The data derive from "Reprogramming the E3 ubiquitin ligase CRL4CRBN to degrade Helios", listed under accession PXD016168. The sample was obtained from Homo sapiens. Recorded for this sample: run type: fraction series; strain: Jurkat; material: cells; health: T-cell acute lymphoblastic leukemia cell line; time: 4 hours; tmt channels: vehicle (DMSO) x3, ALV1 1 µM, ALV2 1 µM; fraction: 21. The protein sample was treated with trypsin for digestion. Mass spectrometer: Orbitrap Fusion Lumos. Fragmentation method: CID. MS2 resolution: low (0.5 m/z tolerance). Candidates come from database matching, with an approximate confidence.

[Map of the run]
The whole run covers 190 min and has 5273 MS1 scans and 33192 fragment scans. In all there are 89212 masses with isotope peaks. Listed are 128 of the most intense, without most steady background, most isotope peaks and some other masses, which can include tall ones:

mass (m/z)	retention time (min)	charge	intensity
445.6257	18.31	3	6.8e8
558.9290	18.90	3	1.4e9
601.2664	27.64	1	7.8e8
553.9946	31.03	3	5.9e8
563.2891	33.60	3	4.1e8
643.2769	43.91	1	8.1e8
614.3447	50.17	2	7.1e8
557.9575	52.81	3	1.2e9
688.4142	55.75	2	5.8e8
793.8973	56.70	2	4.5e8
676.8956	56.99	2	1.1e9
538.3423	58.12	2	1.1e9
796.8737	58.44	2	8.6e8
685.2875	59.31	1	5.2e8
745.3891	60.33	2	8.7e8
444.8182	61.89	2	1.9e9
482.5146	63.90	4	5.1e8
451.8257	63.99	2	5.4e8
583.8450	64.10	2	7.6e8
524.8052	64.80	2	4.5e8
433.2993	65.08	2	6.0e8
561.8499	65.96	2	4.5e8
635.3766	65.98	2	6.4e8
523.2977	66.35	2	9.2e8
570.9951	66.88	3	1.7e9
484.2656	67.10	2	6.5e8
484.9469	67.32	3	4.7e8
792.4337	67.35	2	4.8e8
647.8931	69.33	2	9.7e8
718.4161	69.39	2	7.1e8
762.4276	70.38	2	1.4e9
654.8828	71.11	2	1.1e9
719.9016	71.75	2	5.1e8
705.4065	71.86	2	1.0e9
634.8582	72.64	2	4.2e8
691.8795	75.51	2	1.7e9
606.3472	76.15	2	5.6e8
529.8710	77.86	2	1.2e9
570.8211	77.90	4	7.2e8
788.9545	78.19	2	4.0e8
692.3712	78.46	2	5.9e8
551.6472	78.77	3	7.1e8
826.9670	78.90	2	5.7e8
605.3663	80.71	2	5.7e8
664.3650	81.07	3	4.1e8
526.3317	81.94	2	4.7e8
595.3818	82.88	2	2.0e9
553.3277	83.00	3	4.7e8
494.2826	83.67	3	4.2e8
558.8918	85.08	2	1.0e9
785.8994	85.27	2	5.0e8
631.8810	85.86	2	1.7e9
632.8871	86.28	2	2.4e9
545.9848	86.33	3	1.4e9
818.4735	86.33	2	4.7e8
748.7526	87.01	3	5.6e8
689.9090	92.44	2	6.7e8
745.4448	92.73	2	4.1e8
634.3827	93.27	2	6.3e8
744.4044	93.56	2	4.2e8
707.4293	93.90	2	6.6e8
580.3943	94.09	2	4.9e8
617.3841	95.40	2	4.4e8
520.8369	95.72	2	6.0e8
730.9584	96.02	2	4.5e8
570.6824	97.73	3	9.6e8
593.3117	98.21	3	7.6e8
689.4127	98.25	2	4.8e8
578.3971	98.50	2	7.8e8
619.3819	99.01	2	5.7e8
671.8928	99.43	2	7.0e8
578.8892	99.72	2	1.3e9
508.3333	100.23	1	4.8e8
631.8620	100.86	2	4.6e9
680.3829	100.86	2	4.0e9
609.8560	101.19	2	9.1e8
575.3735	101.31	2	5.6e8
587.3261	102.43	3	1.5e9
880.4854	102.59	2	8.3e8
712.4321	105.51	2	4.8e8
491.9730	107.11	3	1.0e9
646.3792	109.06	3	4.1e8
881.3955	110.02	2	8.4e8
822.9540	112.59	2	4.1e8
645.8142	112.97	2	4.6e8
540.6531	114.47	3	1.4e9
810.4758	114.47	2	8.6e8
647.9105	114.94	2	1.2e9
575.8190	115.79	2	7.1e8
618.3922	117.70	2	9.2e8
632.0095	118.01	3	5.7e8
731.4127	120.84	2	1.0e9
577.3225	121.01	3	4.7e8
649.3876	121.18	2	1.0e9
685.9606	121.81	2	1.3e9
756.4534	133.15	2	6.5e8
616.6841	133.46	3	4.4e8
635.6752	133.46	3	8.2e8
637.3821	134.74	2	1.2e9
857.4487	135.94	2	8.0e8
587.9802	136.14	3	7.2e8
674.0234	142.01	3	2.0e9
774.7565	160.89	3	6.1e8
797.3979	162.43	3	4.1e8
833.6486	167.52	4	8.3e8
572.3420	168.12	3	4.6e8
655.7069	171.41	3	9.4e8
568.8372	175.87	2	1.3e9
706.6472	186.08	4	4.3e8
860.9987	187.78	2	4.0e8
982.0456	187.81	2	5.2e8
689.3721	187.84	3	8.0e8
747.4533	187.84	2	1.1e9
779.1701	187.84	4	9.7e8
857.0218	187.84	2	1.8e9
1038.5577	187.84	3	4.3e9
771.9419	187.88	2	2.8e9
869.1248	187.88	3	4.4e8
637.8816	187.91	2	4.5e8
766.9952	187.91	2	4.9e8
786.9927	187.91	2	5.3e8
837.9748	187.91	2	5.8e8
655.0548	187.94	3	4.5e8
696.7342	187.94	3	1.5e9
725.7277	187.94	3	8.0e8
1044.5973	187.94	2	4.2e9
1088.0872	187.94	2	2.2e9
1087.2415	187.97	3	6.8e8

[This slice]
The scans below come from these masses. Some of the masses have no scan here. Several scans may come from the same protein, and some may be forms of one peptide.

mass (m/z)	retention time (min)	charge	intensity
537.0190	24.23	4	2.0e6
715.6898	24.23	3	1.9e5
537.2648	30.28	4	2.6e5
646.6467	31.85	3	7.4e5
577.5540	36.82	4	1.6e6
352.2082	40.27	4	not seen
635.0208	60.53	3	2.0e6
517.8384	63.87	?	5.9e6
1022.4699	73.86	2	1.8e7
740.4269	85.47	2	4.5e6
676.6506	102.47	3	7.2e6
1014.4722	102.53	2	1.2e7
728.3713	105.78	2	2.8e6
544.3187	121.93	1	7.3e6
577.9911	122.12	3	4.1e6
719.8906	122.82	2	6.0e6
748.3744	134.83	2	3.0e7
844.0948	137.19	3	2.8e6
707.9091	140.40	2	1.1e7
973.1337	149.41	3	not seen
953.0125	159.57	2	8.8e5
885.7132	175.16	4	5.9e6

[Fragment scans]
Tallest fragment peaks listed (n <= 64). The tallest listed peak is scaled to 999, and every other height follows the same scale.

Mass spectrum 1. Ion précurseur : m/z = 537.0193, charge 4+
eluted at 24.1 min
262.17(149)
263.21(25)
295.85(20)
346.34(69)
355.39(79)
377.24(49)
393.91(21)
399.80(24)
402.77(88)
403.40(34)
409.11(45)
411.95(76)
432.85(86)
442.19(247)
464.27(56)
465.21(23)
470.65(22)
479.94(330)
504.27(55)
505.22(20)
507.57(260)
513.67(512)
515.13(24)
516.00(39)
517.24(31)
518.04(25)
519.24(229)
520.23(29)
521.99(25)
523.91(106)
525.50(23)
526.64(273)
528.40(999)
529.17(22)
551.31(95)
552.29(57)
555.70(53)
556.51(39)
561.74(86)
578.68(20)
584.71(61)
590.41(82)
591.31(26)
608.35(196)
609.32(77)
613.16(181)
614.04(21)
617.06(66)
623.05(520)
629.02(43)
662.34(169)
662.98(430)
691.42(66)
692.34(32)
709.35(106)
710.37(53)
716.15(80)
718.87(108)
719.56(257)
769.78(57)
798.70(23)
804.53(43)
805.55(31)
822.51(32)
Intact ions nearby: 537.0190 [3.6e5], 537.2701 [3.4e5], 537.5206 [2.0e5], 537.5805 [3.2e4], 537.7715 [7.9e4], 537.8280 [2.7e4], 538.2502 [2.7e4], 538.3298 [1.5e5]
Assignment: (tmt)-YNHSHDQLVLTGSSDSR [very strong]
Fragment annotation:
262.17(149) = y2
263.21(25) = unassigned
295.85(20) = unassigned
346.34(69) = unassigned
355.39(79) = unassigned
377.24(49) = y3
393.91(21) = unassigned
399.80(24) = unassigned
402.77(88) = y8-H2O^2
403.40(34) = unassigned
409.11(45) = unassigned
411.95(76) = unassigned
432.85(86) = unassigned
442.19(247) = b9^3
464.27(56) = y4
465.21(23) = y4 iso1
470.65(22) = unassigned
479.94(330) = b10^3
504.27(55) = unassigned
505.22(20) = unassigned
507.57(260) = unassigned
513.67(512) = b11^3
515.13(24) = unassigned
516.00(39) = unassigned
517.24(31) = unassigned
518.04(25) = unassigned
519.24(229) = unassigned
520.23(29) = unassigned
521.99(25) = unassigned
523.91(106) = unassigned
525.50(23) = unassigned
526.64(273) = unassigned
528.40(999) = unassigned
529.17(22) = unassigned
551.31(95) = y5
552.29(57) = unassigned
555.70(53) = unassigned
556.51(39) = unassigned
561.74(86) = unassigned
578.68(20) = unassigned
584.71(61) = unassigned
590.41(82) = b14^3 or y6-H2O
591.31(26) = unassigned
608.35(196) = y6
609.32(77) = y6 iso1
613.16(181) = b8^2
614.04(21) = unassigned
617.06(66) = unassigned
623.05(520) = unassigned
629.02(43) = unassigned
662.34(169) = b9^2
662.98(430) = unassigned
691.42(66) = unassigned
692.34(32) = unassigned
709.35(106) = y7
710.37(53) = y7 iso1
716.15(80) = unassigned
718.87(108) = b10^2
719.56(257) = unassigned
769.78(57) = unassigned
798.70(23) = unassigned
804.53(43) = unassigned
805.55(31) = unassigned
822.51(32) = y8

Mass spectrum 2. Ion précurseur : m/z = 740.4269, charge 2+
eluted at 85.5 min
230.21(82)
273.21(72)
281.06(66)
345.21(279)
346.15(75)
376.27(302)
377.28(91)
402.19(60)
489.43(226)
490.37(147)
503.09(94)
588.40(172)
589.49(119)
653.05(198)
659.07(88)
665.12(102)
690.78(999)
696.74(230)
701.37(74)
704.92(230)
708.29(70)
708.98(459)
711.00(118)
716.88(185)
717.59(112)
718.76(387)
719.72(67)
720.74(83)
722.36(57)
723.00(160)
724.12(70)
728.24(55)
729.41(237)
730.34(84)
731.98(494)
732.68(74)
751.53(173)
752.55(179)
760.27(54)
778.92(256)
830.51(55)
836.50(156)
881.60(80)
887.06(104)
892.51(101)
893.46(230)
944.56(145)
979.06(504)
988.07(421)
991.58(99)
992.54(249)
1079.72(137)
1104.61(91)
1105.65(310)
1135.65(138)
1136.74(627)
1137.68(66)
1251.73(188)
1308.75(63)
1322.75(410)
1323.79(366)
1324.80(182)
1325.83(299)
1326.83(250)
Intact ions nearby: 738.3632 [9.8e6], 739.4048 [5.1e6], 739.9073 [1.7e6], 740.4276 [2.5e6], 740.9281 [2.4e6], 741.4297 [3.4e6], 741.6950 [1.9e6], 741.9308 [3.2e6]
Assignment: (tmt)-DGPTEYVLK(tmt) [very strong]
Fragment annotation:
230.21(82) = unassigned
273.21(72) = unassigned
281.06(66) = unassigned
345.21(279) = b1
346.15(75) = unassigned
376.27(302) = y1
377.28(91) = y1 iso1
402.19(60) = b2
489.43(226) = y2
490.37(147) = unassigned
503.09(94) = unassigned
588.40(172) = y3
589.49(119) = unassigned
653.05(198) = unassigned
659.07(88) = unassigned
665.12(102) = unassigned
690.78(999) = unassigned
696.74(230) = unassigned
701.37(74) = a5
704.92(230) = unassigned
708.29(70) = unassigned
708.98(459) = unassigned
711.00(118) = unassigned
716.88(185) = unassigned
717.59(112) = unassigned
718.76(387) = unassigned
719.72(67) = unassigned
720.74(83) = unassigned
722.36(57) = unassigned
723.00(160) = unassigned
724.12(70) = unassigned
728.24(55) = unassigned
729.41(237) = b5
730.34(84) = b5 iso1
731.98(494) = unassigned
732.68(74) = unassigned
751.53(173) = y4
752.55(179) = unassigned
760.27(54) = unassigned
778.92(256) = unassigned
830.51(55) = unassigned
836.50(156) = unassigned
881.60(80) = unassigned
887.06(104) = unassigned
892.51(101) = b6
893.46(230) = unassigned
944.56(145) = unassigned
979.06(504) = unassigned
988.07(421) = unassigned
991.58(99) = b7
992.54(249) = unassigned
1079.72(137) = unassigned
1104.61(91) = b8
1105.65(310) = unassigned
1135.65(138) = y8
1136.74(627) = unassigned
1137.68(66) = unassigned
1251.73(188) = unassigned
1308.75(63) = unassigned
1322.75(410) = unassigned
1323.79(366) = unassigned
1324.80(182) = unassigned
1325.83(299) = unassigned
1326.83(250) = unassigned

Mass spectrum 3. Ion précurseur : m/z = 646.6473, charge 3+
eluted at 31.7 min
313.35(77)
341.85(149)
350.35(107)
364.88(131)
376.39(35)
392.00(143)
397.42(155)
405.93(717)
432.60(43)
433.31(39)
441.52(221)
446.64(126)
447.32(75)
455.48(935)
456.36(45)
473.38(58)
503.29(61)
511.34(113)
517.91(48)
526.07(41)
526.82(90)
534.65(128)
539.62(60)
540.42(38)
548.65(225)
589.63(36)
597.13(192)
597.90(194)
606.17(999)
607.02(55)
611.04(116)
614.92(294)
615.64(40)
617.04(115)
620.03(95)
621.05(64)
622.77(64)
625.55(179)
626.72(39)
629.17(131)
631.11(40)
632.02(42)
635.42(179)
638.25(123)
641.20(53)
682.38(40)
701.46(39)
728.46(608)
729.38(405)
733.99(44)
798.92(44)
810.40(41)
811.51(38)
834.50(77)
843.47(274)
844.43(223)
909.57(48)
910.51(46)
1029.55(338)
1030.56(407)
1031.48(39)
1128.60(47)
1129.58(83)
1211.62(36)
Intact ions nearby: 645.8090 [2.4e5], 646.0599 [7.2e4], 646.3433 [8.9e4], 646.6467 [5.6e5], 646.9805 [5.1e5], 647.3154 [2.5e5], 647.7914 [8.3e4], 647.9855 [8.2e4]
Assignment: (tmt)-GSHNGQVWDPQC(cam)APR [very strong]
Fragment annotation:
313.35(77) = b4^2
341.85(149) = b5^2
350.35(107) = unassigned
364.88(131) = y6^2
376.39(35) = unassigned
392.00(143) = unassigned
397.42(155) = unassigned
405.93(717) = b6^2
432.60(43) = unassigned
433.31(39) = unassigned
441.52(221) = unassigned
446.64(126) = unassigned
447.32(75) = unassigned
455.48(935) = b7^2
456.36(45) = unassigned
473.38(58) = unassigned
503.29(61) = y4
511.34(113) = b3
517.91(48) = unassigned
526.07(41) = unassigned
526.82(90) = unassigned
534.65(128) = unassigned
539.62(60) = unassigned
540.42(38) = unassigned
548.65(225) = b8^2
589.63(36) = unassigned
597.13(192) = b9-H2O^2
597.90(194) = unassigned
606.17(999) = b9^2
607.02(55) = unassigned
611.04(116) = unassigned
614.92(294) = unassigned
615.64(40) = unassigned
617.04(115) = unassigned
620.03(95) = y10-H2O^2
621.05(64) = unassigned
622.77(64) = unassigned
625.55(179) = b4
626.72(39) = b4 iso1
629.17(131) = y10^2
631.11(40) = unassigned
632.02(42) = unassigned
635.42(179) = unassigned
638.25(123) = unassigned
641.20(53) = unassigned
682.38(40) = b5
701.46(39) = unassigned
728.46(608) = y6
729.38(405) = unassigned
733.99(44) = unassigned
798.92(44) = unassigned
810.40(41) = b6
811.51(38) = unassigned
834.50(77) = unassigned
843.47(274) = y7
844.43(223) = unassigned
909.57(48) = b7
910.51(46) = unassigned
1029.55(338) = y8
1030.56(407) = unassigned
1031.48(39) = unassigned
1128.60(47) = y9
1129.58(83) = unassigned
1211.62(36) = unassigned

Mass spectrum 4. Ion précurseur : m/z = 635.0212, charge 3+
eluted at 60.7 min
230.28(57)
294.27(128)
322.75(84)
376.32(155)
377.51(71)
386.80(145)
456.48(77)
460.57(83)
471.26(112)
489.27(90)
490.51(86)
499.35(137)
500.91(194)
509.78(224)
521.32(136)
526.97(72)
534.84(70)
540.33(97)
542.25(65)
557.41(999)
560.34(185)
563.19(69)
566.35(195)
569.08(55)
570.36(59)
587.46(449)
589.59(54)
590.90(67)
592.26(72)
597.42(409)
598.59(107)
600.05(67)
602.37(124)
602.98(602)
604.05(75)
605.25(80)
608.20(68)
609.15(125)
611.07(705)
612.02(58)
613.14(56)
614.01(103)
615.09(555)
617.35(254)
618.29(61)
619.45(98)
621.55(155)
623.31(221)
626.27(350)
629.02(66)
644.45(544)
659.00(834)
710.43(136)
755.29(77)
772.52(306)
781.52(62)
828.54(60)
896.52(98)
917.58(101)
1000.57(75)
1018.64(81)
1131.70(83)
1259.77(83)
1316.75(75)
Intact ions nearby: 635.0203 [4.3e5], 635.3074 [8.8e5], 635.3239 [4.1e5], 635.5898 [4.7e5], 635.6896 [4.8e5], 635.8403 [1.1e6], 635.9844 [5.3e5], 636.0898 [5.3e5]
Assignment: (tmt)-TGQC(cam)LQTLQGPNK(tmt) [very strong]
Fragment annotation:
230.28(57) = unassigned
294.27(128) = y3^2
322.75(84) = y4^2
376.32(155) = y1
377.51(71) = unassigned
386.80(145) = y5^2
456.48(77) = unassigned
460.57(83) = unassigned
471.26(112) = unassigned
489.27(90) = unassigned
490.51(86) = unassigned
499.35(137) = b3-NH3
500.91(194) = b7-H2O^2
509.78(224) = b7^2
521.32(136) = unassigned
526.97(72) = unassigned
534.84(70) = unassigned
540.33(97) = unassigned
542.25(65) = unassigned
557.41(999) = b8-H2O^2 or y8^2
560.34(185) = unassigned
563.19(69) = unassigned
566.35(195) = b8^2
569.08(55) = unassigned
570.36(59) = y3-NH3
587.46(449) = y3
589.59(54) = unassigned
590.90(67) = unassigned
592.26(72) = unassigned
597.42(409) = unassigned
598.59(107) = unassigned
600.05(67) = unassigned
602.37(124) = unassigned
602.98(602) = unassigned
604.05(75) = unassigned
605.25(80) = unassigned
608.20(68) = unassigned
609.15(125) = unassigned
611.07(705) = unassigned
612.02(58) = unassigned
613.14(56) = unassigned
614.01(103) = unassigned
615.09(555) = unassigned
617.35(254) = unassigned
618.29(61) = unassigned
619.45(98) = unassigned
621.55(155) = b9-H2O^2
623.31(221) = unassigned
626.27(350) = y4-H2O
629.02(66) = unassigned
644.45(544) = y4
659.00(834) = b10^2
710.43(136) = unassigned
755.29(77) = unassigned
772.52(306) = y5
781.52(62) = unassigned
828.54(60) = unassigned
896.52(98) = unassigned
917.58(101) = b6
1000.57(75) = b7-H2O
1018.64(81) = b7
1131.70(83) = b8
1259.77(83) = b9
1316.75(75) = b10

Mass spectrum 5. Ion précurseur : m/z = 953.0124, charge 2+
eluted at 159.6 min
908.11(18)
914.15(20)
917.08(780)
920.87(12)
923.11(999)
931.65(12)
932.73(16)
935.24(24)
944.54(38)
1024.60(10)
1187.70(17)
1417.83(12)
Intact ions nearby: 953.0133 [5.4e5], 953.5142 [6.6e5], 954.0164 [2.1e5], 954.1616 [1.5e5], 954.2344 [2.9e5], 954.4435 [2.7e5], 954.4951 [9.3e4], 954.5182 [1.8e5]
Assignment: no confident match

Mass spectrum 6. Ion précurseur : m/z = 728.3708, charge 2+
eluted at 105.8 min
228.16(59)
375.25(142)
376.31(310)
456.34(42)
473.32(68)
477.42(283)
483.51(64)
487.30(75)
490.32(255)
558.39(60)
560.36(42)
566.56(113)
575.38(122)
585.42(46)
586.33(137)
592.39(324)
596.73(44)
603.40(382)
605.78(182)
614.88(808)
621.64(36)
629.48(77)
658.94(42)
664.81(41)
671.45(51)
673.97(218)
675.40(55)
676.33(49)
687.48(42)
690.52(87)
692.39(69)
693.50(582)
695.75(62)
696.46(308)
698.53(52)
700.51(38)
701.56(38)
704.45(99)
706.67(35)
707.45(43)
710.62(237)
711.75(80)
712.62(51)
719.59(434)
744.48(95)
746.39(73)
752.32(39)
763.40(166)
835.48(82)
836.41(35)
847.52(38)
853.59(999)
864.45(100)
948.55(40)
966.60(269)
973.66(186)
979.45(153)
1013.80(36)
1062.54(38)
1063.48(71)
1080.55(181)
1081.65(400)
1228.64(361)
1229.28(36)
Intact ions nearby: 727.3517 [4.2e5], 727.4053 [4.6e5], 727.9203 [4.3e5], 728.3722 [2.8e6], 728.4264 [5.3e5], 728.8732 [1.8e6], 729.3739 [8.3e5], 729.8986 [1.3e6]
Assignment: NIFDLC(cam)TDTK(tmt) [very strong]
Fragment annotation:
228.16(59) = b2
375.25(142) = b3
376.31(310) = y1
456.34(42) = unassigned
473.32(68) = b4-NH3
477.42(283) = y2
483.51(64) = unassigned
487.30(75) = unassigned
490.32(255) = b4
558.39(60) = unassigned
560.36(42) = unassigned
566.56(113) = unassigned
575.38(122) = y3-NH3 or a5
585.42(46) = b5-H2O
586.33(137) = b5-NH3
592.39(324) = y3
596.73(44) = unassigned
603.40(382) = b5
605.78(182) = unassigned
614.88(808) = y8^2
621.64(36) = unassigned
629.48(77) = unassigned
658.94(42) = unassigned
664.81(41) = unassigned
671.45(51) = y9^2
673.97(218) = unassigned
675.40(55) = y4-H2O
676.33(49) = unassigned
687.48(42) = unassigned
690.52(87) = unassigned
692.39(69) = unassigned
693.50(582) = y4
695.75(62) = unassigned
696.46(308) = unassigned
698.53(52) = unassigned
700.51(38) = unassigned
701.56(38) = unassigned
704.45(99) = unassigned
706.67(35) = unassigned
707.45(43) = unassigned
710.62(237) = unassigned
711.75(80) = unassigned
712.62(51) = unassigned
719.59(434) = prec-H2O^2
744.48(95) = unassigned
746.39(73) = b6-NH3
752.32(39) = unassigned
763.40(166) = b6
835.48(82) = y5-H2O
836.41(35) = unassigned
847.52(38) = b7-NH3
853.59(999) = y5
864.45(100) = b7
948.55(40) = y6-H2O
966.60(269) = y6
973.66(186) = unassigned
979.45(153) = b8
1013.80(36) = unassigned
1062.54(38) = b9-H2O
1063.48(71) = b9-NH3
1080.55(181) = b9
1081.65(400) = y7
1228.64(361) = y8
1229.28(36) = unassigned

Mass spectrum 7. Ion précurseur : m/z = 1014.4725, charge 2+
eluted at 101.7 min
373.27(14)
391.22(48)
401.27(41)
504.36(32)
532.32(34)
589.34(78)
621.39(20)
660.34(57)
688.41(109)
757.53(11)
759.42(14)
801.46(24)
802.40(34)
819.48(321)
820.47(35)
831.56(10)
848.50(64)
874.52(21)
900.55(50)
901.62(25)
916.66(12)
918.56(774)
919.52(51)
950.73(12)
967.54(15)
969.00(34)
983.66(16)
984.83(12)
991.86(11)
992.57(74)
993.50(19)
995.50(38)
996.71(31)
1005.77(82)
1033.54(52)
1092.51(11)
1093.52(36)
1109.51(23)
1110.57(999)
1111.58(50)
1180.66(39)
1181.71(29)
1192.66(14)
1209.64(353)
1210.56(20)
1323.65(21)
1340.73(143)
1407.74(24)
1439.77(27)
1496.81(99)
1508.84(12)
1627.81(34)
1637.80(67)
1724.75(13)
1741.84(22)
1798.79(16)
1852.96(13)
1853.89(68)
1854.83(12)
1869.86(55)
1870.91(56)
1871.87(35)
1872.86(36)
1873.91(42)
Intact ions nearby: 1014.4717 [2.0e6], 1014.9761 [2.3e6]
Assignment: (tmt)-GNMGVC(cam)FDVPTTESER [very strong]
Fragment annotation:
373.27(14) = unassigned
391.22(48) = y3
401.27(41) = b2
504.36(32) = a3
532.32(34) = b3
589.34(78) = b4
621.39(20) = y5
660.34(57) = a5
688.41(109) = b5
757.53(11) = unassigned
759.42(14) = unassigned
801.46(24) = y7-H2O
802.40(34) = y7-NH3
819.48(321) = y7
820.47(35) = unassigned
831.56(10) = unassigned
848.50(64) = b6
874.52(21) = unassigned
900.55(50) = y8-H2O
901.62(25) = y8-H2O iso1
916.66(12) = unassigned
918.56(774) = y8
919.52(51) = y8 iso1
950.73(12) = unassigned
967.54(15) = unassigned
969.00(34) = unassigned
983.66(16) = unassigned
984.83(12) = unassigned
991.86(11) = unassigned
992.57(74) = unassigned
993.50(19) = unassigned
995.50(38) = b7
996.71(31) = unassigned
1005.77(82) = prec-H2O^2
1033.54(52) = y9
1092.51(11) = b8-H2O
1093.52(36) = b8-NH3
1109.51(23) = unassigned
1110.57(999) = b8
1111.58(50) = b8 iso1
1180.66(39) = y10
1181.71(29) = unassigned
1192.66(14) = unassigned
1209.64(353) = b9
1210.56(20) = b9 iso1
1323.65(21) = y11-NH3
1340.73(143) = y11
1407.74(24) = b11
1439.77(27) = y12
1496.81(99) = y13
1508.84(12) = b12
1627.81(34) = y14
1637.80(67) = b13
1724.75(13) = unassigned
1741.84(22) = y15
1798.79(16) = unassigned
1852.96(13) = unassigned
1853.89(68) = b15
1854.83(12) = b15 iso1
1869.86(55) = unassigned
1870.91(56) = unassigned
1871.87(35) = unassigned
1872.86(36) = unassigned
1873.91(42) = unassigned

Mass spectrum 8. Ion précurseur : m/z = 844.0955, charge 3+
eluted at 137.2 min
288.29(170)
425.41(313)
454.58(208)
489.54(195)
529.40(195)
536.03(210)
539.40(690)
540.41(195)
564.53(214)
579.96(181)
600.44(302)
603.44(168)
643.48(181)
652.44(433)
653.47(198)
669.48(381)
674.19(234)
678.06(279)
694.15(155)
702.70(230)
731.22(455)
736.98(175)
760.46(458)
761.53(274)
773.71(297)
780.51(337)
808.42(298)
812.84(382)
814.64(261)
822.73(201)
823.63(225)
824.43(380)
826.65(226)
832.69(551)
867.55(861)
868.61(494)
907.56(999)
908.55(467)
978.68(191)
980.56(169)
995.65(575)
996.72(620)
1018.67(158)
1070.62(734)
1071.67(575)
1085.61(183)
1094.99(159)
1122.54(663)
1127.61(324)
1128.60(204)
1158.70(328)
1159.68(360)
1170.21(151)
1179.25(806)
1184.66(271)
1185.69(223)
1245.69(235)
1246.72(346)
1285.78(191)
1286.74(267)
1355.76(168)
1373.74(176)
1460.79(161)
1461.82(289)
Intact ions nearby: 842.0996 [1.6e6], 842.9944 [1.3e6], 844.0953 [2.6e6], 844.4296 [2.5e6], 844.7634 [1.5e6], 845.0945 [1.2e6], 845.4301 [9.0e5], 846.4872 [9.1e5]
Assignment: (tmt)-LSVAC(cam)FYGGTSYQSQINHIR [very strong]
Fragment annotation:
288.29(170) = y2
425.41(313) = y3
454.58(208) = unassigned
489.54(195) = unassigned
529.40(195) = b3
536.03(210) = b7^2 or y14-H2O^3
539.40(690) = y4
540.41(195) = y4 iso1
564.53(214) = b8^2
579.96(181) = y9^2
600.44(302) = b4
603.44(168) = unassigned
643.48(181) = b10^2
652.44(433) = y5
653.47(198) = y5 iso1
669.48(381) = unassigned
674.19(234) = y11^2
678.06(279) = b11-H2O^2
694.15(155) = unassigned
702.70(230) = y12^2
731.22(455) = y13^2
736.98(175) = unassigned
760.46(458) = b5
761.53(274) = b5 iso1
773.71(297) = unassigned
780.51(337) = y6
808.42(298) = unassigned
812.84(382) = y14^2
814.64(261) = unassigned
822.73(201) = unassigned
823.63(225) = b13-H2O^2
824.43(380) = unassigned
826.65(226) = unassigned
832.69(551) = b13^2
867.55(861) = y7
868.61(494) = y7 iso1
907.56(999) = b6
908.55(467) = b6 iso1
978.68(191) = unassigned
980.56(169) = unassigned
995.65(575) = y8
996.72(620) = b16^2
1018.67(158) = unassigned
1070.62(734) = b7
1071.67(575) = b7 iso1
1085.61(183) = y19-H2O^2
1094.99(159) = y19^2
1122.54(663) = unassigned
1127.61(324) = b8
1128.60(204) = b8 iso1
1158.70(328) = y9
1159.68(360) = unassigned
1170.21(151) = unassigned
1179.25(806) = unassigned
1184.66(271) = b9
1185.69(223) = b9 iso1
1245.69(235) = y10
1246.72(346) = unassigned
1285.78(191) = b10
1286.74(267) = unassigned
1355.76(168) = unassigned
1373.74(176) = unassigned
1460.79(161) = y13
1461.82(289) = unassigned

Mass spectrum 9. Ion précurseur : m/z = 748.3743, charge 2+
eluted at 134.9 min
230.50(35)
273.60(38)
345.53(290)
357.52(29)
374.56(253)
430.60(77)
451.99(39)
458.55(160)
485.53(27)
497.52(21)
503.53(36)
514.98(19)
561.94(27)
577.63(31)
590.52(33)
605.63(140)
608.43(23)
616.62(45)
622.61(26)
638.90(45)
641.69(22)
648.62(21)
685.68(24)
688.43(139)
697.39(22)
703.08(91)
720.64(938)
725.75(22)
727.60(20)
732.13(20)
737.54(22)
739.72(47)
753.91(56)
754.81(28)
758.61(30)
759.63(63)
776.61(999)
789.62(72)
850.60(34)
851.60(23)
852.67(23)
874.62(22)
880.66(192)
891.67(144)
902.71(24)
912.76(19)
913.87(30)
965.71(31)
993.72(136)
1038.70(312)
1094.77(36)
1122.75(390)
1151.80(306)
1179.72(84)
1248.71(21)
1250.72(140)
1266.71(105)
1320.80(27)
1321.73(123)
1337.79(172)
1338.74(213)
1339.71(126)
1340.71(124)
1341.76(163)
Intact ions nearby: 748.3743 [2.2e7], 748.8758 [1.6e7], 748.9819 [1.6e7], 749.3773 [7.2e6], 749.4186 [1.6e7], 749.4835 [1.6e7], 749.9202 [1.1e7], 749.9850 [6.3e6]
Assignment: (tmt)-DIFDC(cam)LEGAAR [very strong]
Fragment annotation:
230.50(35) = unassigned
273.60(38) = unassigned
345.53(290) = b1
357.52(29) = y4-NH3
374.56(253) = y4
430.60(77) = a2
451.99(39) = unassigned
458.55(160) = b2
485.53(27) = y5-H2O
497.52(21) = unassigned
503.53(36) = y5
514.98(19) = unassigned
561.94(27) = unassigned
577.63(31) = a3
590.52(33) = unassigned
605.63(140) = b3
608.43(23) = unassigned
616.62(45) = y6
622.61(26) = unassigned
638.90(45) = unassigned
641.69(22) = unassigned
648.62(21) = unassigned
685.68(24) = unassigned
688.43(139) = unassigned
697.39(22) = unassigned
703.08(91) = unassigned
720.64(938) = b4
725.75(22) = unassigned
727.60(20) = unassigned
732.13(20) = unassigned
737.54(22) = unassigned
739.72(47) = prec-H2O^2
753.91(56) = unassigned
754.81(28) = unassigned
758.61(30) = y7-H2O
759.63(63) = y7-NH3
776.61(999) = y7
789.62(72) = unassigned
850.60(34) = unassigned
851.60(23) = unassigned
852.67(23) = a5
874.62(22) = y8-NH3
880.66(192) = b5
891.67(144) = y8
902.71(24) = unassigned
912.76(19) = unassigned
913.87(30) = unassigned
965.71(31) = a6
993.72(136) = b6
1038.70(312) = y9
1094.77(36) = a7
1122.75(390) = b7
1151.80(306) = y10
1179.72(84) = b8
1248.71(21) = unassigned
1250.72(140) = b9
1266.71(105) = unassigned
1320.80(27) = unassigned
1321.73(123) = b10
1337.79(172) = unassigned
1338.74(213) = unassigned
1339.71(126) = unassigned
1340.71(124) = unassigned
1341.76(163) = unassigned

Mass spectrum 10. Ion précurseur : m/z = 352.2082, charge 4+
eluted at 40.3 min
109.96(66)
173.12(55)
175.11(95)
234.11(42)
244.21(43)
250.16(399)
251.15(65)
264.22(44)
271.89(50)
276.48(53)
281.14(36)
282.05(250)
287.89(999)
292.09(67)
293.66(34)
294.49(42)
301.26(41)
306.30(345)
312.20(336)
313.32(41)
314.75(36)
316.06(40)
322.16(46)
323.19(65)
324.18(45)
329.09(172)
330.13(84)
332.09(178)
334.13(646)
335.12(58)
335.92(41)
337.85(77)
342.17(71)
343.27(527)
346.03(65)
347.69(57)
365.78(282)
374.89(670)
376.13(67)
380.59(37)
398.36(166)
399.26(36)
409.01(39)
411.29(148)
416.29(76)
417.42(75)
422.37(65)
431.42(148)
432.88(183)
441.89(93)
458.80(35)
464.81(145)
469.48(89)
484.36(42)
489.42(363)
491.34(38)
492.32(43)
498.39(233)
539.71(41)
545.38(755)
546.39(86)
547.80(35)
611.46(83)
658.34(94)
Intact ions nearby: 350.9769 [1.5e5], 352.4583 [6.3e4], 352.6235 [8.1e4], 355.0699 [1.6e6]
Assignment: (tmt)-VSEIHSLVHR [very strong]
Fragment annotation:
109.96(66) = unassigned
173.12(55) = unassigned
175.11(95) = y1
234.11(42) = unassigned
244.21(43) = unassigned
250.16(399) = y6^3
251.15(65) = unassigned
264.22(44) = unassigned
271.89(50) = unassigned
276.48(53) = unassigned
281.14(36) = unassigned
282.05(250) = unassigned
287.89(999) = y7^3
292.09(67) = unassigned
293.66(34) = unassigned
294.49(42) = unassigned
301.26(41) = a1
306.30(345) = y5^2
312.20(336) = y2
313.32(41) = unassigned
314.75(36) = unassigned
316.06(40) = unassigned
322.16(46) = unassigned
323.19(65) = unassigned
324.18(45) = unassigned
329.09(172) = b1
330.13(84) = unassigned
332.09(178) = unassigned
334.13(646) = unassigned
335.12(58) = unassigned
335.92(41) = unassigned
337.85(77) = unassigned
342.17(71) = unassigned
343.27(527) = unassigned
346.03(65) = unassigned
347.69(57) = unassigned
365.78(282) = unassigned
374.89(670) = y6^2
376.13(67) = unassigned
380.59(37) = unassigned
398.36(166) = b5^2 or b2-H2O
399.26(36) = unassigned
409.01(39) = unassigned
411.29(148) = y3
416.29(76) = b2
417.42(75) = unassigned
422.37(65) = unassigned
431.42(148) = y7^2
432.88(183) = b6-H2O^2
441.89(93) = b6^2
458.80(35) = unassigned
464.81(145) = unassigned
469.48(89) = unassigned
484.36(42) = unassigned
489.42(363) = b7-H2O^2
491.34(38) = unassigned
492.32(43) = unassigned
498.39(233) = b7^2
539.71(41) = unassigned
545.38(755) = b3
546.39(86) = b3 iso1
547.80(35) = unassigned
611.46(83) = y5
658.34(94) = b4

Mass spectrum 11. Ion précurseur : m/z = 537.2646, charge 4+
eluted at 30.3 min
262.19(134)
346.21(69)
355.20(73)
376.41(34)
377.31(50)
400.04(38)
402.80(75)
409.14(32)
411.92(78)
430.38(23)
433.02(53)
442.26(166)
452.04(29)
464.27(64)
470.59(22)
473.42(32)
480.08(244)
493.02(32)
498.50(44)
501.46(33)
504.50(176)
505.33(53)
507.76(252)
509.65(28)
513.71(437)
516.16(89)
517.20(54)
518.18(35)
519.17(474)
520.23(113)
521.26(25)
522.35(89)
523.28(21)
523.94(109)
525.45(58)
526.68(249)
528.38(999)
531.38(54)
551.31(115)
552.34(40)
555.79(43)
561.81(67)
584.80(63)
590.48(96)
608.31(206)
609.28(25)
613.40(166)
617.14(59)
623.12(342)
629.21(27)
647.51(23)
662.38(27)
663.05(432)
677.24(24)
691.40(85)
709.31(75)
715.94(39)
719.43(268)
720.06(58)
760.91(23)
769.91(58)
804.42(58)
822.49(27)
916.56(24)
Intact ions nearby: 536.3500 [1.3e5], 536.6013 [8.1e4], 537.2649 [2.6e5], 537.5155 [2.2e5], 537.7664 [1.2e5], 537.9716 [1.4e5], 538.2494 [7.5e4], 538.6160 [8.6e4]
Against scan 1, the neutral mass is about 0.98 Da heavier. Recurring here: that scan's b11^3, y2, y3, y4, y5, y6, y7 and y8.
Assignment: (tmt)-YN(deam)HSHDQLVLTGSSDSR [moderate]; (tmt)-YNHSHDQ(deam)LVLTGSSDSR [very weak]
Fragment annotation for the first candidate:
262.19(134) = y2
346.21(69) = unassigned
355.20(73) = unassigned
376.41(34) = unassigned
377.31(50) = y3
400.04(38) = unassigned
402.80(75) = unassigned
409.14(32) = unassigned
411.92(78) = y8^2
430.38(23) = unassigned
433.02(53) = unassigned
442.26(166) = b9^3
452.04(29) = unassigned
464.27(64) = y4
470.59(22) = unassigned
473.42(32) = unassigned
480.08(244) = b10^3
493.02(32) = unassigned
498.50(44) = unassigned
501.46(33) = unassigned
504.50(176) = unassigned
505.33(53) = unassigned
507.76(252) = unassigned
509.65(28) = unassigned
513.71(437) = b11^3
516.16(89) = unassigned
517.20(54) = unassigned
518.18(35) = unassigned
519.17(474) = unassigned
520.23(113) = unassigned
521.26(25) = unassigned
522.35(89) = unassigned
523.28(21) = unassigned
523.94(109) = unassigned
525.45(58) = unassigned
526.68(249) = unassigned
528.38(999) = unassigned
531.38(54) = unassigned
551.31(115) = y5
552.34(40) = y5 iso1
555.79(43) = unassigned
561.81(67) = unassigned
584.80(63) = unassigned
590.48(96) = unassigned
608.31(206) = y6
609.28(25) = y6 iso1
613.40(166) = b8^2
617.14(59) = unassigned
623.12(342) = unassigned
629.21(27) = unassigned
647.51(23) = unassigned
662.38(27) = unassigned
663.05(432) = b9^2
677.24(24) = unassigned
691.40(85) = y7-H2O
709.31(75) = y7
715.94(39) = unassigned
719.43(268) = b10^2
720.06(58) = unassigned
760.91(23) = unassigned
769.91(58) = b11^2
804.42(58) = unassigned
822.49(27) = y8
916.56(24) = unassigned

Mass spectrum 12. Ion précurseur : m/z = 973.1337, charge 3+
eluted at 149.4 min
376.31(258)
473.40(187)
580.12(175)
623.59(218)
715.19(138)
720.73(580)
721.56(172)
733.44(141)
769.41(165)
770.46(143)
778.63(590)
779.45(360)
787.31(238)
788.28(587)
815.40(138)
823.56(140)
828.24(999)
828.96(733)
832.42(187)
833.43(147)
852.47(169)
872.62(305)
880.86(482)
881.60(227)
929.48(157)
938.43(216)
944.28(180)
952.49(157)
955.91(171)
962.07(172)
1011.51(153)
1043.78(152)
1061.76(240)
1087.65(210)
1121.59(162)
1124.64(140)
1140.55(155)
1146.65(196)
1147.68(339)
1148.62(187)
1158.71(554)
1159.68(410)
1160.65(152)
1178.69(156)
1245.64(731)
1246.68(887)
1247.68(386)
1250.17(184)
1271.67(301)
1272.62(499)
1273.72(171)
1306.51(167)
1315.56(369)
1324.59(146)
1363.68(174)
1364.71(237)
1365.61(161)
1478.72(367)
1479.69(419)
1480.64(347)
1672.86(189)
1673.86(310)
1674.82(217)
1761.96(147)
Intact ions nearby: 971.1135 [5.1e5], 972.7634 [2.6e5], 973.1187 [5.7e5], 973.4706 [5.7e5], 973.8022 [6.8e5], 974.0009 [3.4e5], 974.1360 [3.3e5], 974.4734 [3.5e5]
Assignment: (tmt)-SC(cam)QSMTSLFSNTVSPTQDGTSSLPR [strong]
Fragment annotation:
376.31(258) = unassigned
473.40(187) = unassigned
580.12(175) = y11^2
623.59(218) = y12^2
715.19(138) = unassigned
720.73(580) = unassigned
721.56(172) = unassigned
733.44(141) = unassigned
769.41(165) = unassigned
770.46(143) = unassigned
778.63(590) = b12-H2O^2
779.45(360) = unassigned
787.31(238) = b12^2
788.28(587) = unassigned
815.40(138) = unassigned
823.56(140) = b5
828.24(999) = b13-H2O^2
828.96(733) = unassigned
832.42(187) = y8
833.43(147) = unassigned
852.47(169) = unassigned
872.62(305) = unassigned
880.86(482) = b14^2
881.60(227) = unassigned
929.48(157) = unassigned
938.43(216) = unassigned
944.28(180) = unassigned
952.49(157) = unassigned
955.91(171) = unassigned
962.07(172) = unassigned
1011.51(153) = b7
1043.78(152) = b17^2
1061.76(240) = y10
1087.65(210) = unassigned
1121.59(162) = unassigned
1124.64(140) = b8
1140.55(155) = y11-H2O
1146.65(196) = unassigned
1147.68(339) = unassigned
1148.62(187) = unassigned
1158.71(554) = y11
1159.68(410) = y11 iso1
1160.65(152) = unassigned
1178.69(156) = unassigned
1245.64(731) = y12
1246.68(887) = unassigned
1247.68(386) = unassigned
1250.17(184) = unassigned
1271.67(301) = b9
1272.62(499) = unassigned
1273.72(171) = unassigned
1306.51(167) = unassigned
1315.56(369) = unassigned
1324.59(146) = unassigned
1363.68(174) = unassigned
1364.71(237) = unassigned
1365.61(161) = unassigned
1478.72(367) = unassigned
1479.69(419) = unassigned
1480.64(347) = unassigned
1672.86(189) = b13
1673.86(310) = unassigned
1674.82(217) = unassigned
1761.96(147) = unassigned

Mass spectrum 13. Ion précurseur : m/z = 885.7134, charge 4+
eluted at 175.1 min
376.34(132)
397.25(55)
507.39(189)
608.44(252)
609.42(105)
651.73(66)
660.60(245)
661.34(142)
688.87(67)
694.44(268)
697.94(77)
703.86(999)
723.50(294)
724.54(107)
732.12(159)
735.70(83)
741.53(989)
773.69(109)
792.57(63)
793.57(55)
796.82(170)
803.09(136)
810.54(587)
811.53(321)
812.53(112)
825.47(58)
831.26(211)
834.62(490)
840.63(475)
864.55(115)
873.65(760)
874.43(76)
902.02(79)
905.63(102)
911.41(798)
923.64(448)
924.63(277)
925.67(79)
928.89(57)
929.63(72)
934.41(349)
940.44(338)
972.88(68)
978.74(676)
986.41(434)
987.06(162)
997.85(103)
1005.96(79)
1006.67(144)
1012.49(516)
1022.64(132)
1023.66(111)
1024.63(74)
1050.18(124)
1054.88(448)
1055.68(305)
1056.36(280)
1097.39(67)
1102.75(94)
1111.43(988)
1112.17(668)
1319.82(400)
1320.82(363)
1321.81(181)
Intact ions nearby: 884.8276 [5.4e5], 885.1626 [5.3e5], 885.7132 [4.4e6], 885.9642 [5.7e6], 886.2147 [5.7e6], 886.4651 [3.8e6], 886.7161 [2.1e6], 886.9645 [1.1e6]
Assignment: (tmt)-IIDEDEEVEADRNVNHLPSLVLSDTMK(tmt) [strong]
Fragment annotation:
376.34(132) = y1
397.25(55) = unassigned
507.39(189) = y2
608.44(252) = y3
609.42(105) = y3 iso1
651.73(66) = unassigned
660.60(245) = y10^2
661.34(142) = unassigned
688.87(67) = unassigned
694.44(268) = unassigned
697.94(77) = unassigned
703.86(999) = unassigned
723.50(294) = y4
724.54(107) = y4 iso1
732.12(159) = unassigned
735.70(83) = unassigned
741.53(989) = unassigned
773.69(109) = b18^3
792.57(63) = y5-H2O
793.57(55) = unassigned
796.82(170) = unassigned
803.09(136) = unassigned
810.54(587) = y5
811.53(321) = y5 iso1
812.53(112) = unassigned
825.47(58) = unassigned
831.26(211) = unassigned
834.62(490) = unassigned
840.63(475) = unassigned
864.55(115) = unassigned
873.65(760) = unassigned
874.43(76) = unassigned
902.02(79) = unassigned
905.63(102) = y6-H2O
911.41(798) = unassigned
923.64(448) = y6
924.63(277) = y6 iso1
925.67(79) = unassigned
928.89(57) = unassigned
929.63(72) = unassigned
934.41(349) = unassigned
940.44(338) = unassigned
972.88(68) = unassigned
978.74(676) = unassigned
986.41(434) = b15^2
987.06(162) = unassigned
997.85(103) = unassigned
1005.96(79) = unassigned
1006.67(144) = unassigned
1012.49(516) = unassigned
1022.64(132) = y7
1023.66(111) = unassigned
1024.63(74) = unassigned
1050.18(124) = unassigned
1054.88(448) = b16^2
1055.68(305) = unassigned
1056.36(280) = unassigned
1097.39(67) = unassigned
1102.75(94) = unassigned
1111.43(988) = b17^2
1112.17(668) = unassigned
1319.82(400) = y10
1320.82(363) = y10 iso1
1321.81(181) = unassigned

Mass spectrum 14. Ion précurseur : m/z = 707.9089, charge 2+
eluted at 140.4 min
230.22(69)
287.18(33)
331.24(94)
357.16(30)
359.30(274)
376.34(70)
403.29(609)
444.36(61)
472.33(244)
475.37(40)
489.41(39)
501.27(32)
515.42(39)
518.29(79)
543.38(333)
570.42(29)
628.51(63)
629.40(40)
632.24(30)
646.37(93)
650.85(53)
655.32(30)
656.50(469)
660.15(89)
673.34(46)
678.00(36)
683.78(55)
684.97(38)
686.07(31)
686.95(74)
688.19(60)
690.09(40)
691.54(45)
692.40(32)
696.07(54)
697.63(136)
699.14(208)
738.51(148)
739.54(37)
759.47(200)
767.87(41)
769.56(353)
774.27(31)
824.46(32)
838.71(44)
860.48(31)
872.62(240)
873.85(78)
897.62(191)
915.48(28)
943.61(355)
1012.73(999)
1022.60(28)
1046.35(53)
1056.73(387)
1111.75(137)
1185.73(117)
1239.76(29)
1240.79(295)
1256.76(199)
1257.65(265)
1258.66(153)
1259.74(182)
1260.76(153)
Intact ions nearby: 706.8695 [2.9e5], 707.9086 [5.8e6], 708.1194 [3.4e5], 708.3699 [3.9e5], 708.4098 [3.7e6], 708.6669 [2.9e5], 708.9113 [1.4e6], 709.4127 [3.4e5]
Assignment: (tmt)-ELALLQDVER [very strong]
Fragment annotation:
230.22(69) = unassigned
287.18(33) = y2-NH3
331.24(94) = a1
357.16(30) = unassigned
359.30(274) = b1
376.34(70) = unassigned
403.29(609) = y3
444.36(61) = a2
472.33(244) = b2
475.37(40) = unassigned
489.41(39) = unassigned
501.27(32) = y4-NH3
515.42(39) = a3
518.29(79) = y4
543.38(333) = b3
570.42(29) = unassigned
628.51(63) = a4
629.40(40) = unassigned
632.24(30) = unassigned
646.37(93) = y5
650.85(53) = unassigned
655.32(30) = unassigned
656.50(469) = b4
660.15(89) = unassigned
673.34(46) = unassigned
678.00(36) = unassigned
683.78(55) = unassigned
684.97(38) = unassigned
686.07(31) = unassigned
686.95(74) = unassigned
688.19(60) = unassigned
690.09(40) = unassigned
691.54(45) = unassigned
692.40(32) = unassigned
696.07(54) = unassigned
697.63(136) = unassigned
699.14(208) = prec-H2O^2
738.51(148) = unassigned
739.54(37) = unassigned
759.47(200) = y6
767.87(41) = unassigned
769.56(353) = b5
774.27(31) = unassigned
824.46(32) = unassigned
838.71(44) = unassigned
860.48(31) = unassigned
872.62(240) = y7
873.85(78) = unassigned
897.62(191) = b6
915.48(28) = unassigned
943.61(355) = y8
1012.73(999) = b7
1022.60(28) = unassigned
1046.35(53) = unassigned
1056.73(387) = y9
1111.75(137) = b8
1185.73(117) = unassigned
1239.76(29) = unassigned
1240.79(295) = b9
1256.76(199) = unassigned
1257.65(265) = unassigned
1258.66(153) = unassigned
1259.74(182) = unassigned
1260.76(153) = unassigned

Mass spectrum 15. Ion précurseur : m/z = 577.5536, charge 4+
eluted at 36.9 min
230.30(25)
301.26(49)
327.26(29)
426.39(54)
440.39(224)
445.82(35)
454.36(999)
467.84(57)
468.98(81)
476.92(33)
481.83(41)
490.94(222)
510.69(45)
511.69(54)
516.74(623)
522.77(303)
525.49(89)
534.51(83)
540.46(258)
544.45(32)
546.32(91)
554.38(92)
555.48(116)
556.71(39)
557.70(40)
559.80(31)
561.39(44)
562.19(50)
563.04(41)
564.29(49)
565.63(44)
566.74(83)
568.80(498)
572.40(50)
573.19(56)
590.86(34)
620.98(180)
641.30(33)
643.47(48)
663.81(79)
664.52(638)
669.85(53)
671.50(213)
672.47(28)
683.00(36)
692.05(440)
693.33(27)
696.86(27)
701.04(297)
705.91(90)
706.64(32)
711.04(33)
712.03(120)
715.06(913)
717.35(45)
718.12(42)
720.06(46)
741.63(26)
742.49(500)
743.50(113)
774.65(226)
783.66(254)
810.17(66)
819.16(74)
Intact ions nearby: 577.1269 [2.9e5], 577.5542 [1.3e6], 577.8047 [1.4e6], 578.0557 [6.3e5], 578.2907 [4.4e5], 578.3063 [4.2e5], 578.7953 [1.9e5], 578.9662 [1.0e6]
Assignment: (tmt)-APSSVAHTSMSDNGGFK(tmt)R [very strong]
Fragment annotation:
230.30(25) = unassigned
301.26(49) = b1
327.26(29) = unassigned
426.39(54) = unassigned
440.39(224) = b7^2
445.82(35) = unassigned
454.36(999) = y6^2
467.84(57) = unassigned
468.98(81) = unassigned
476.92(33) = unassigned
481.83(41) = unassigned
490.94(222) = b8^2
510.69(45) = unassigned
511.69(54) = unassigned
516.74(623) = unassigned
522.77(303) = y12^3
525.49(89) = b9-H2O^2
534.51(83) = b9^2
540.46(258) = unassigned
544.45(32) = unassigned
546.32(91) = y13^3 or y8-H2O^2
554.38(92) = b4-H2O
555.48(116) = y8^2
556.71(39) = unassigned
557.70(40) = unassigned
559.80(31) = unassigned
561.39(44) = unassigned
562.19(50) = unassigned
563.04(41) = unassigned
564.29(49) = unassigned
565.63(44) = unassigned
566.74(83) = unassigned
568.80(498) = unassigned
572.40(50) = b4
573.19(56) = unassigned
590.86(34) = unassigned
620.98(180) = y9^2
641.30(33) = unassigned
643.47(48) = unassigned
663.81(79) = unassigned
664.52(638) = y10^2
669.85(53) = unassigned
671.50(213) = b5
672.47(28) = b5 iso1
683.00(36) = unassigned
692.05(440) = b12-H2O^2
693.33(27) = unassigned
696.86(27) = unassigned
701.04(297) = b12^2
705.91(90) = y11-H2O^2 or b17-H2O^3
706.64(32) = unassigned
711.04(33) = unassigned
712.03(120) = b17^3
715.06(913) = y11^2
717.35(45) = unassigned
718.12(42) = unassigned
720.06(46) = unassigned
741.63(26) = unassigned
742.49(500) = b6
743.50(113) = b6 iso1
774.65(226) = unassigned
783.66(254) = y12^2
810.17(66) = unassigned
819.16(74) = unassigned

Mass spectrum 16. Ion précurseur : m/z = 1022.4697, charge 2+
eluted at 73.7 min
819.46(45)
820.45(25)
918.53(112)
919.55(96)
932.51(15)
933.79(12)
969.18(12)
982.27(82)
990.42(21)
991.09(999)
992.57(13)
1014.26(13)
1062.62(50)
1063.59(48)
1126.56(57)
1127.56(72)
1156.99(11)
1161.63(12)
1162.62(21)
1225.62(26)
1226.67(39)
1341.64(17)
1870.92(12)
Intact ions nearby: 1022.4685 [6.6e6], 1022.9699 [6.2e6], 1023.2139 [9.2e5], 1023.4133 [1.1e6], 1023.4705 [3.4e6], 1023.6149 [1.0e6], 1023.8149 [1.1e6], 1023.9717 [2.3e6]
Relative to scan 7, the neutral mass is about 15.99 Da heavier. Shared peaks include scan 7's y7 and y8. Moved by the same mass: scan 7's b8 to 1126.56, b9 to 1225.62.
Assignment: (tmt)-GNM(ox)GVC(cam)FDVPTTESER [weak]
Fragment annotation:
819.46(45) = y7
820.45(25) = y7 iso1
918.53(112) = y8
919.55(96) = unassigned
932.51(15) = unassigned
933.79(12) = unassigned
969.18(12) = unassigned
982.27(82) = unassigned
990.42(21) = unassigned
991.09(999) = unassigned
992.57(13) = unassigned
1014.26(13) = unassigned
1062.62(50) = unassigned
1063.59(48) = unassigned
1126.56(57) = b8
1127.56(72) = unassigned
1156.99(11) = unassigned
1161.63(12) = unassigned
1162.62(21) = y10-H2O
1225.62(26) = b9
1226.67(39) = unassigned
1341.64(17) = unassigned
1870.92(12) = unassigned

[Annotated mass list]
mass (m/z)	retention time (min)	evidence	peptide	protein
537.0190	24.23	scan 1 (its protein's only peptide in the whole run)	(tmt)-YNHSHDQLVLTGSSDSR	EIPR1 (rests on one peptide)
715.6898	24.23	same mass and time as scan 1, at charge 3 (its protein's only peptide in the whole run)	(tmt)-YNHSHDQLVLTGSSDSR	EIPR1 (rests on one peptide)
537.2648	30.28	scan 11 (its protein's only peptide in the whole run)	(tmt)-YN(deam)HSHDQLVLTGSSDSR (site uncertain)	EIPR1 (rests on one peptide)
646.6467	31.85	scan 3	(tmt)-GSHNGQVWDPQC(cam)APR	KDM2A
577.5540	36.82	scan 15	(tmt)-APSSVAHTSMSDNGGFK(tmt)R	TSSC4
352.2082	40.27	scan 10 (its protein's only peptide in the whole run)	(tmt)-VSEIHSLVHR	ARHGAP26 (rests on one peptide)
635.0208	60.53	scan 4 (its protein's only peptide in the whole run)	(tmt)-TGQC(cam)LQTLQGPNK(tmt)	FBXW7 (rests on one peptide)
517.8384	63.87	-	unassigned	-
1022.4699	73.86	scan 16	(tmt)-GNM(ox)GVC(cam)FDVPTTESER (uncertain)	DDX50, if the peptide is right
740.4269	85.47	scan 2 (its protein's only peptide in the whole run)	(tmt)-DGPTEYVLK(tmt)	HYKK (rests on one peptide)
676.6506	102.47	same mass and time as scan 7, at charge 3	(tmt)-GNMGVC(cam)FDVPTTESER	DDX50
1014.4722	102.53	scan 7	(tmt)-GNMGVC(cam)FDVPTTESER	DDX50
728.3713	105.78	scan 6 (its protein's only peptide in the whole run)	NIFDLC(cam)TDTK(tmt)	DCAF1 (rests on one peptide)
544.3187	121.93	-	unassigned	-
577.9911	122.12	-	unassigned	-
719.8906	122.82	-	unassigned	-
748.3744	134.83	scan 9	(tmt)-DIFDC(cam)LEGAAR	TSSC4
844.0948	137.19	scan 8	(tmt)-LSVAC(cam)FYGGTSYQSQINHIR	DDX50
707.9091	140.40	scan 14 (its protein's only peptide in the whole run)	(tmt)-ELALLQDVER	BORA (rests on one peptide)
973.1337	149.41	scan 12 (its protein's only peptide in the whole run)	(tmt)-SC(cam)QSMTSLFSNTVSPTQDGTSSLPR	TTC28 (rests on one peptide)
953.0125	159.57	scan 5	unassigned	-
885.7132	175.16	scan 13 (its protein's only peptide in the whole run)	(tmt)-IIDEDEEVEADRNVNHLPSLVLSDTMK(tmt)	CCDC117 (rests on one peptide)

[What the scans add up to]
- Scans 7 and 8: 2 peptides of ATP-dependent RNA helicase DDX50 (DDX50, Q9BQ39). These scans cover residues 238-257 and 628-643 of its 737 residues. Scan 16 may belong here too.
- Scans 9 and 15: 2 peptides of U5 small nuclear ribonucleoprotein TSSC4 (TSSC4, Q9Y5U2). These scans cover residues 95-105 and 107-124 of its 329 residues.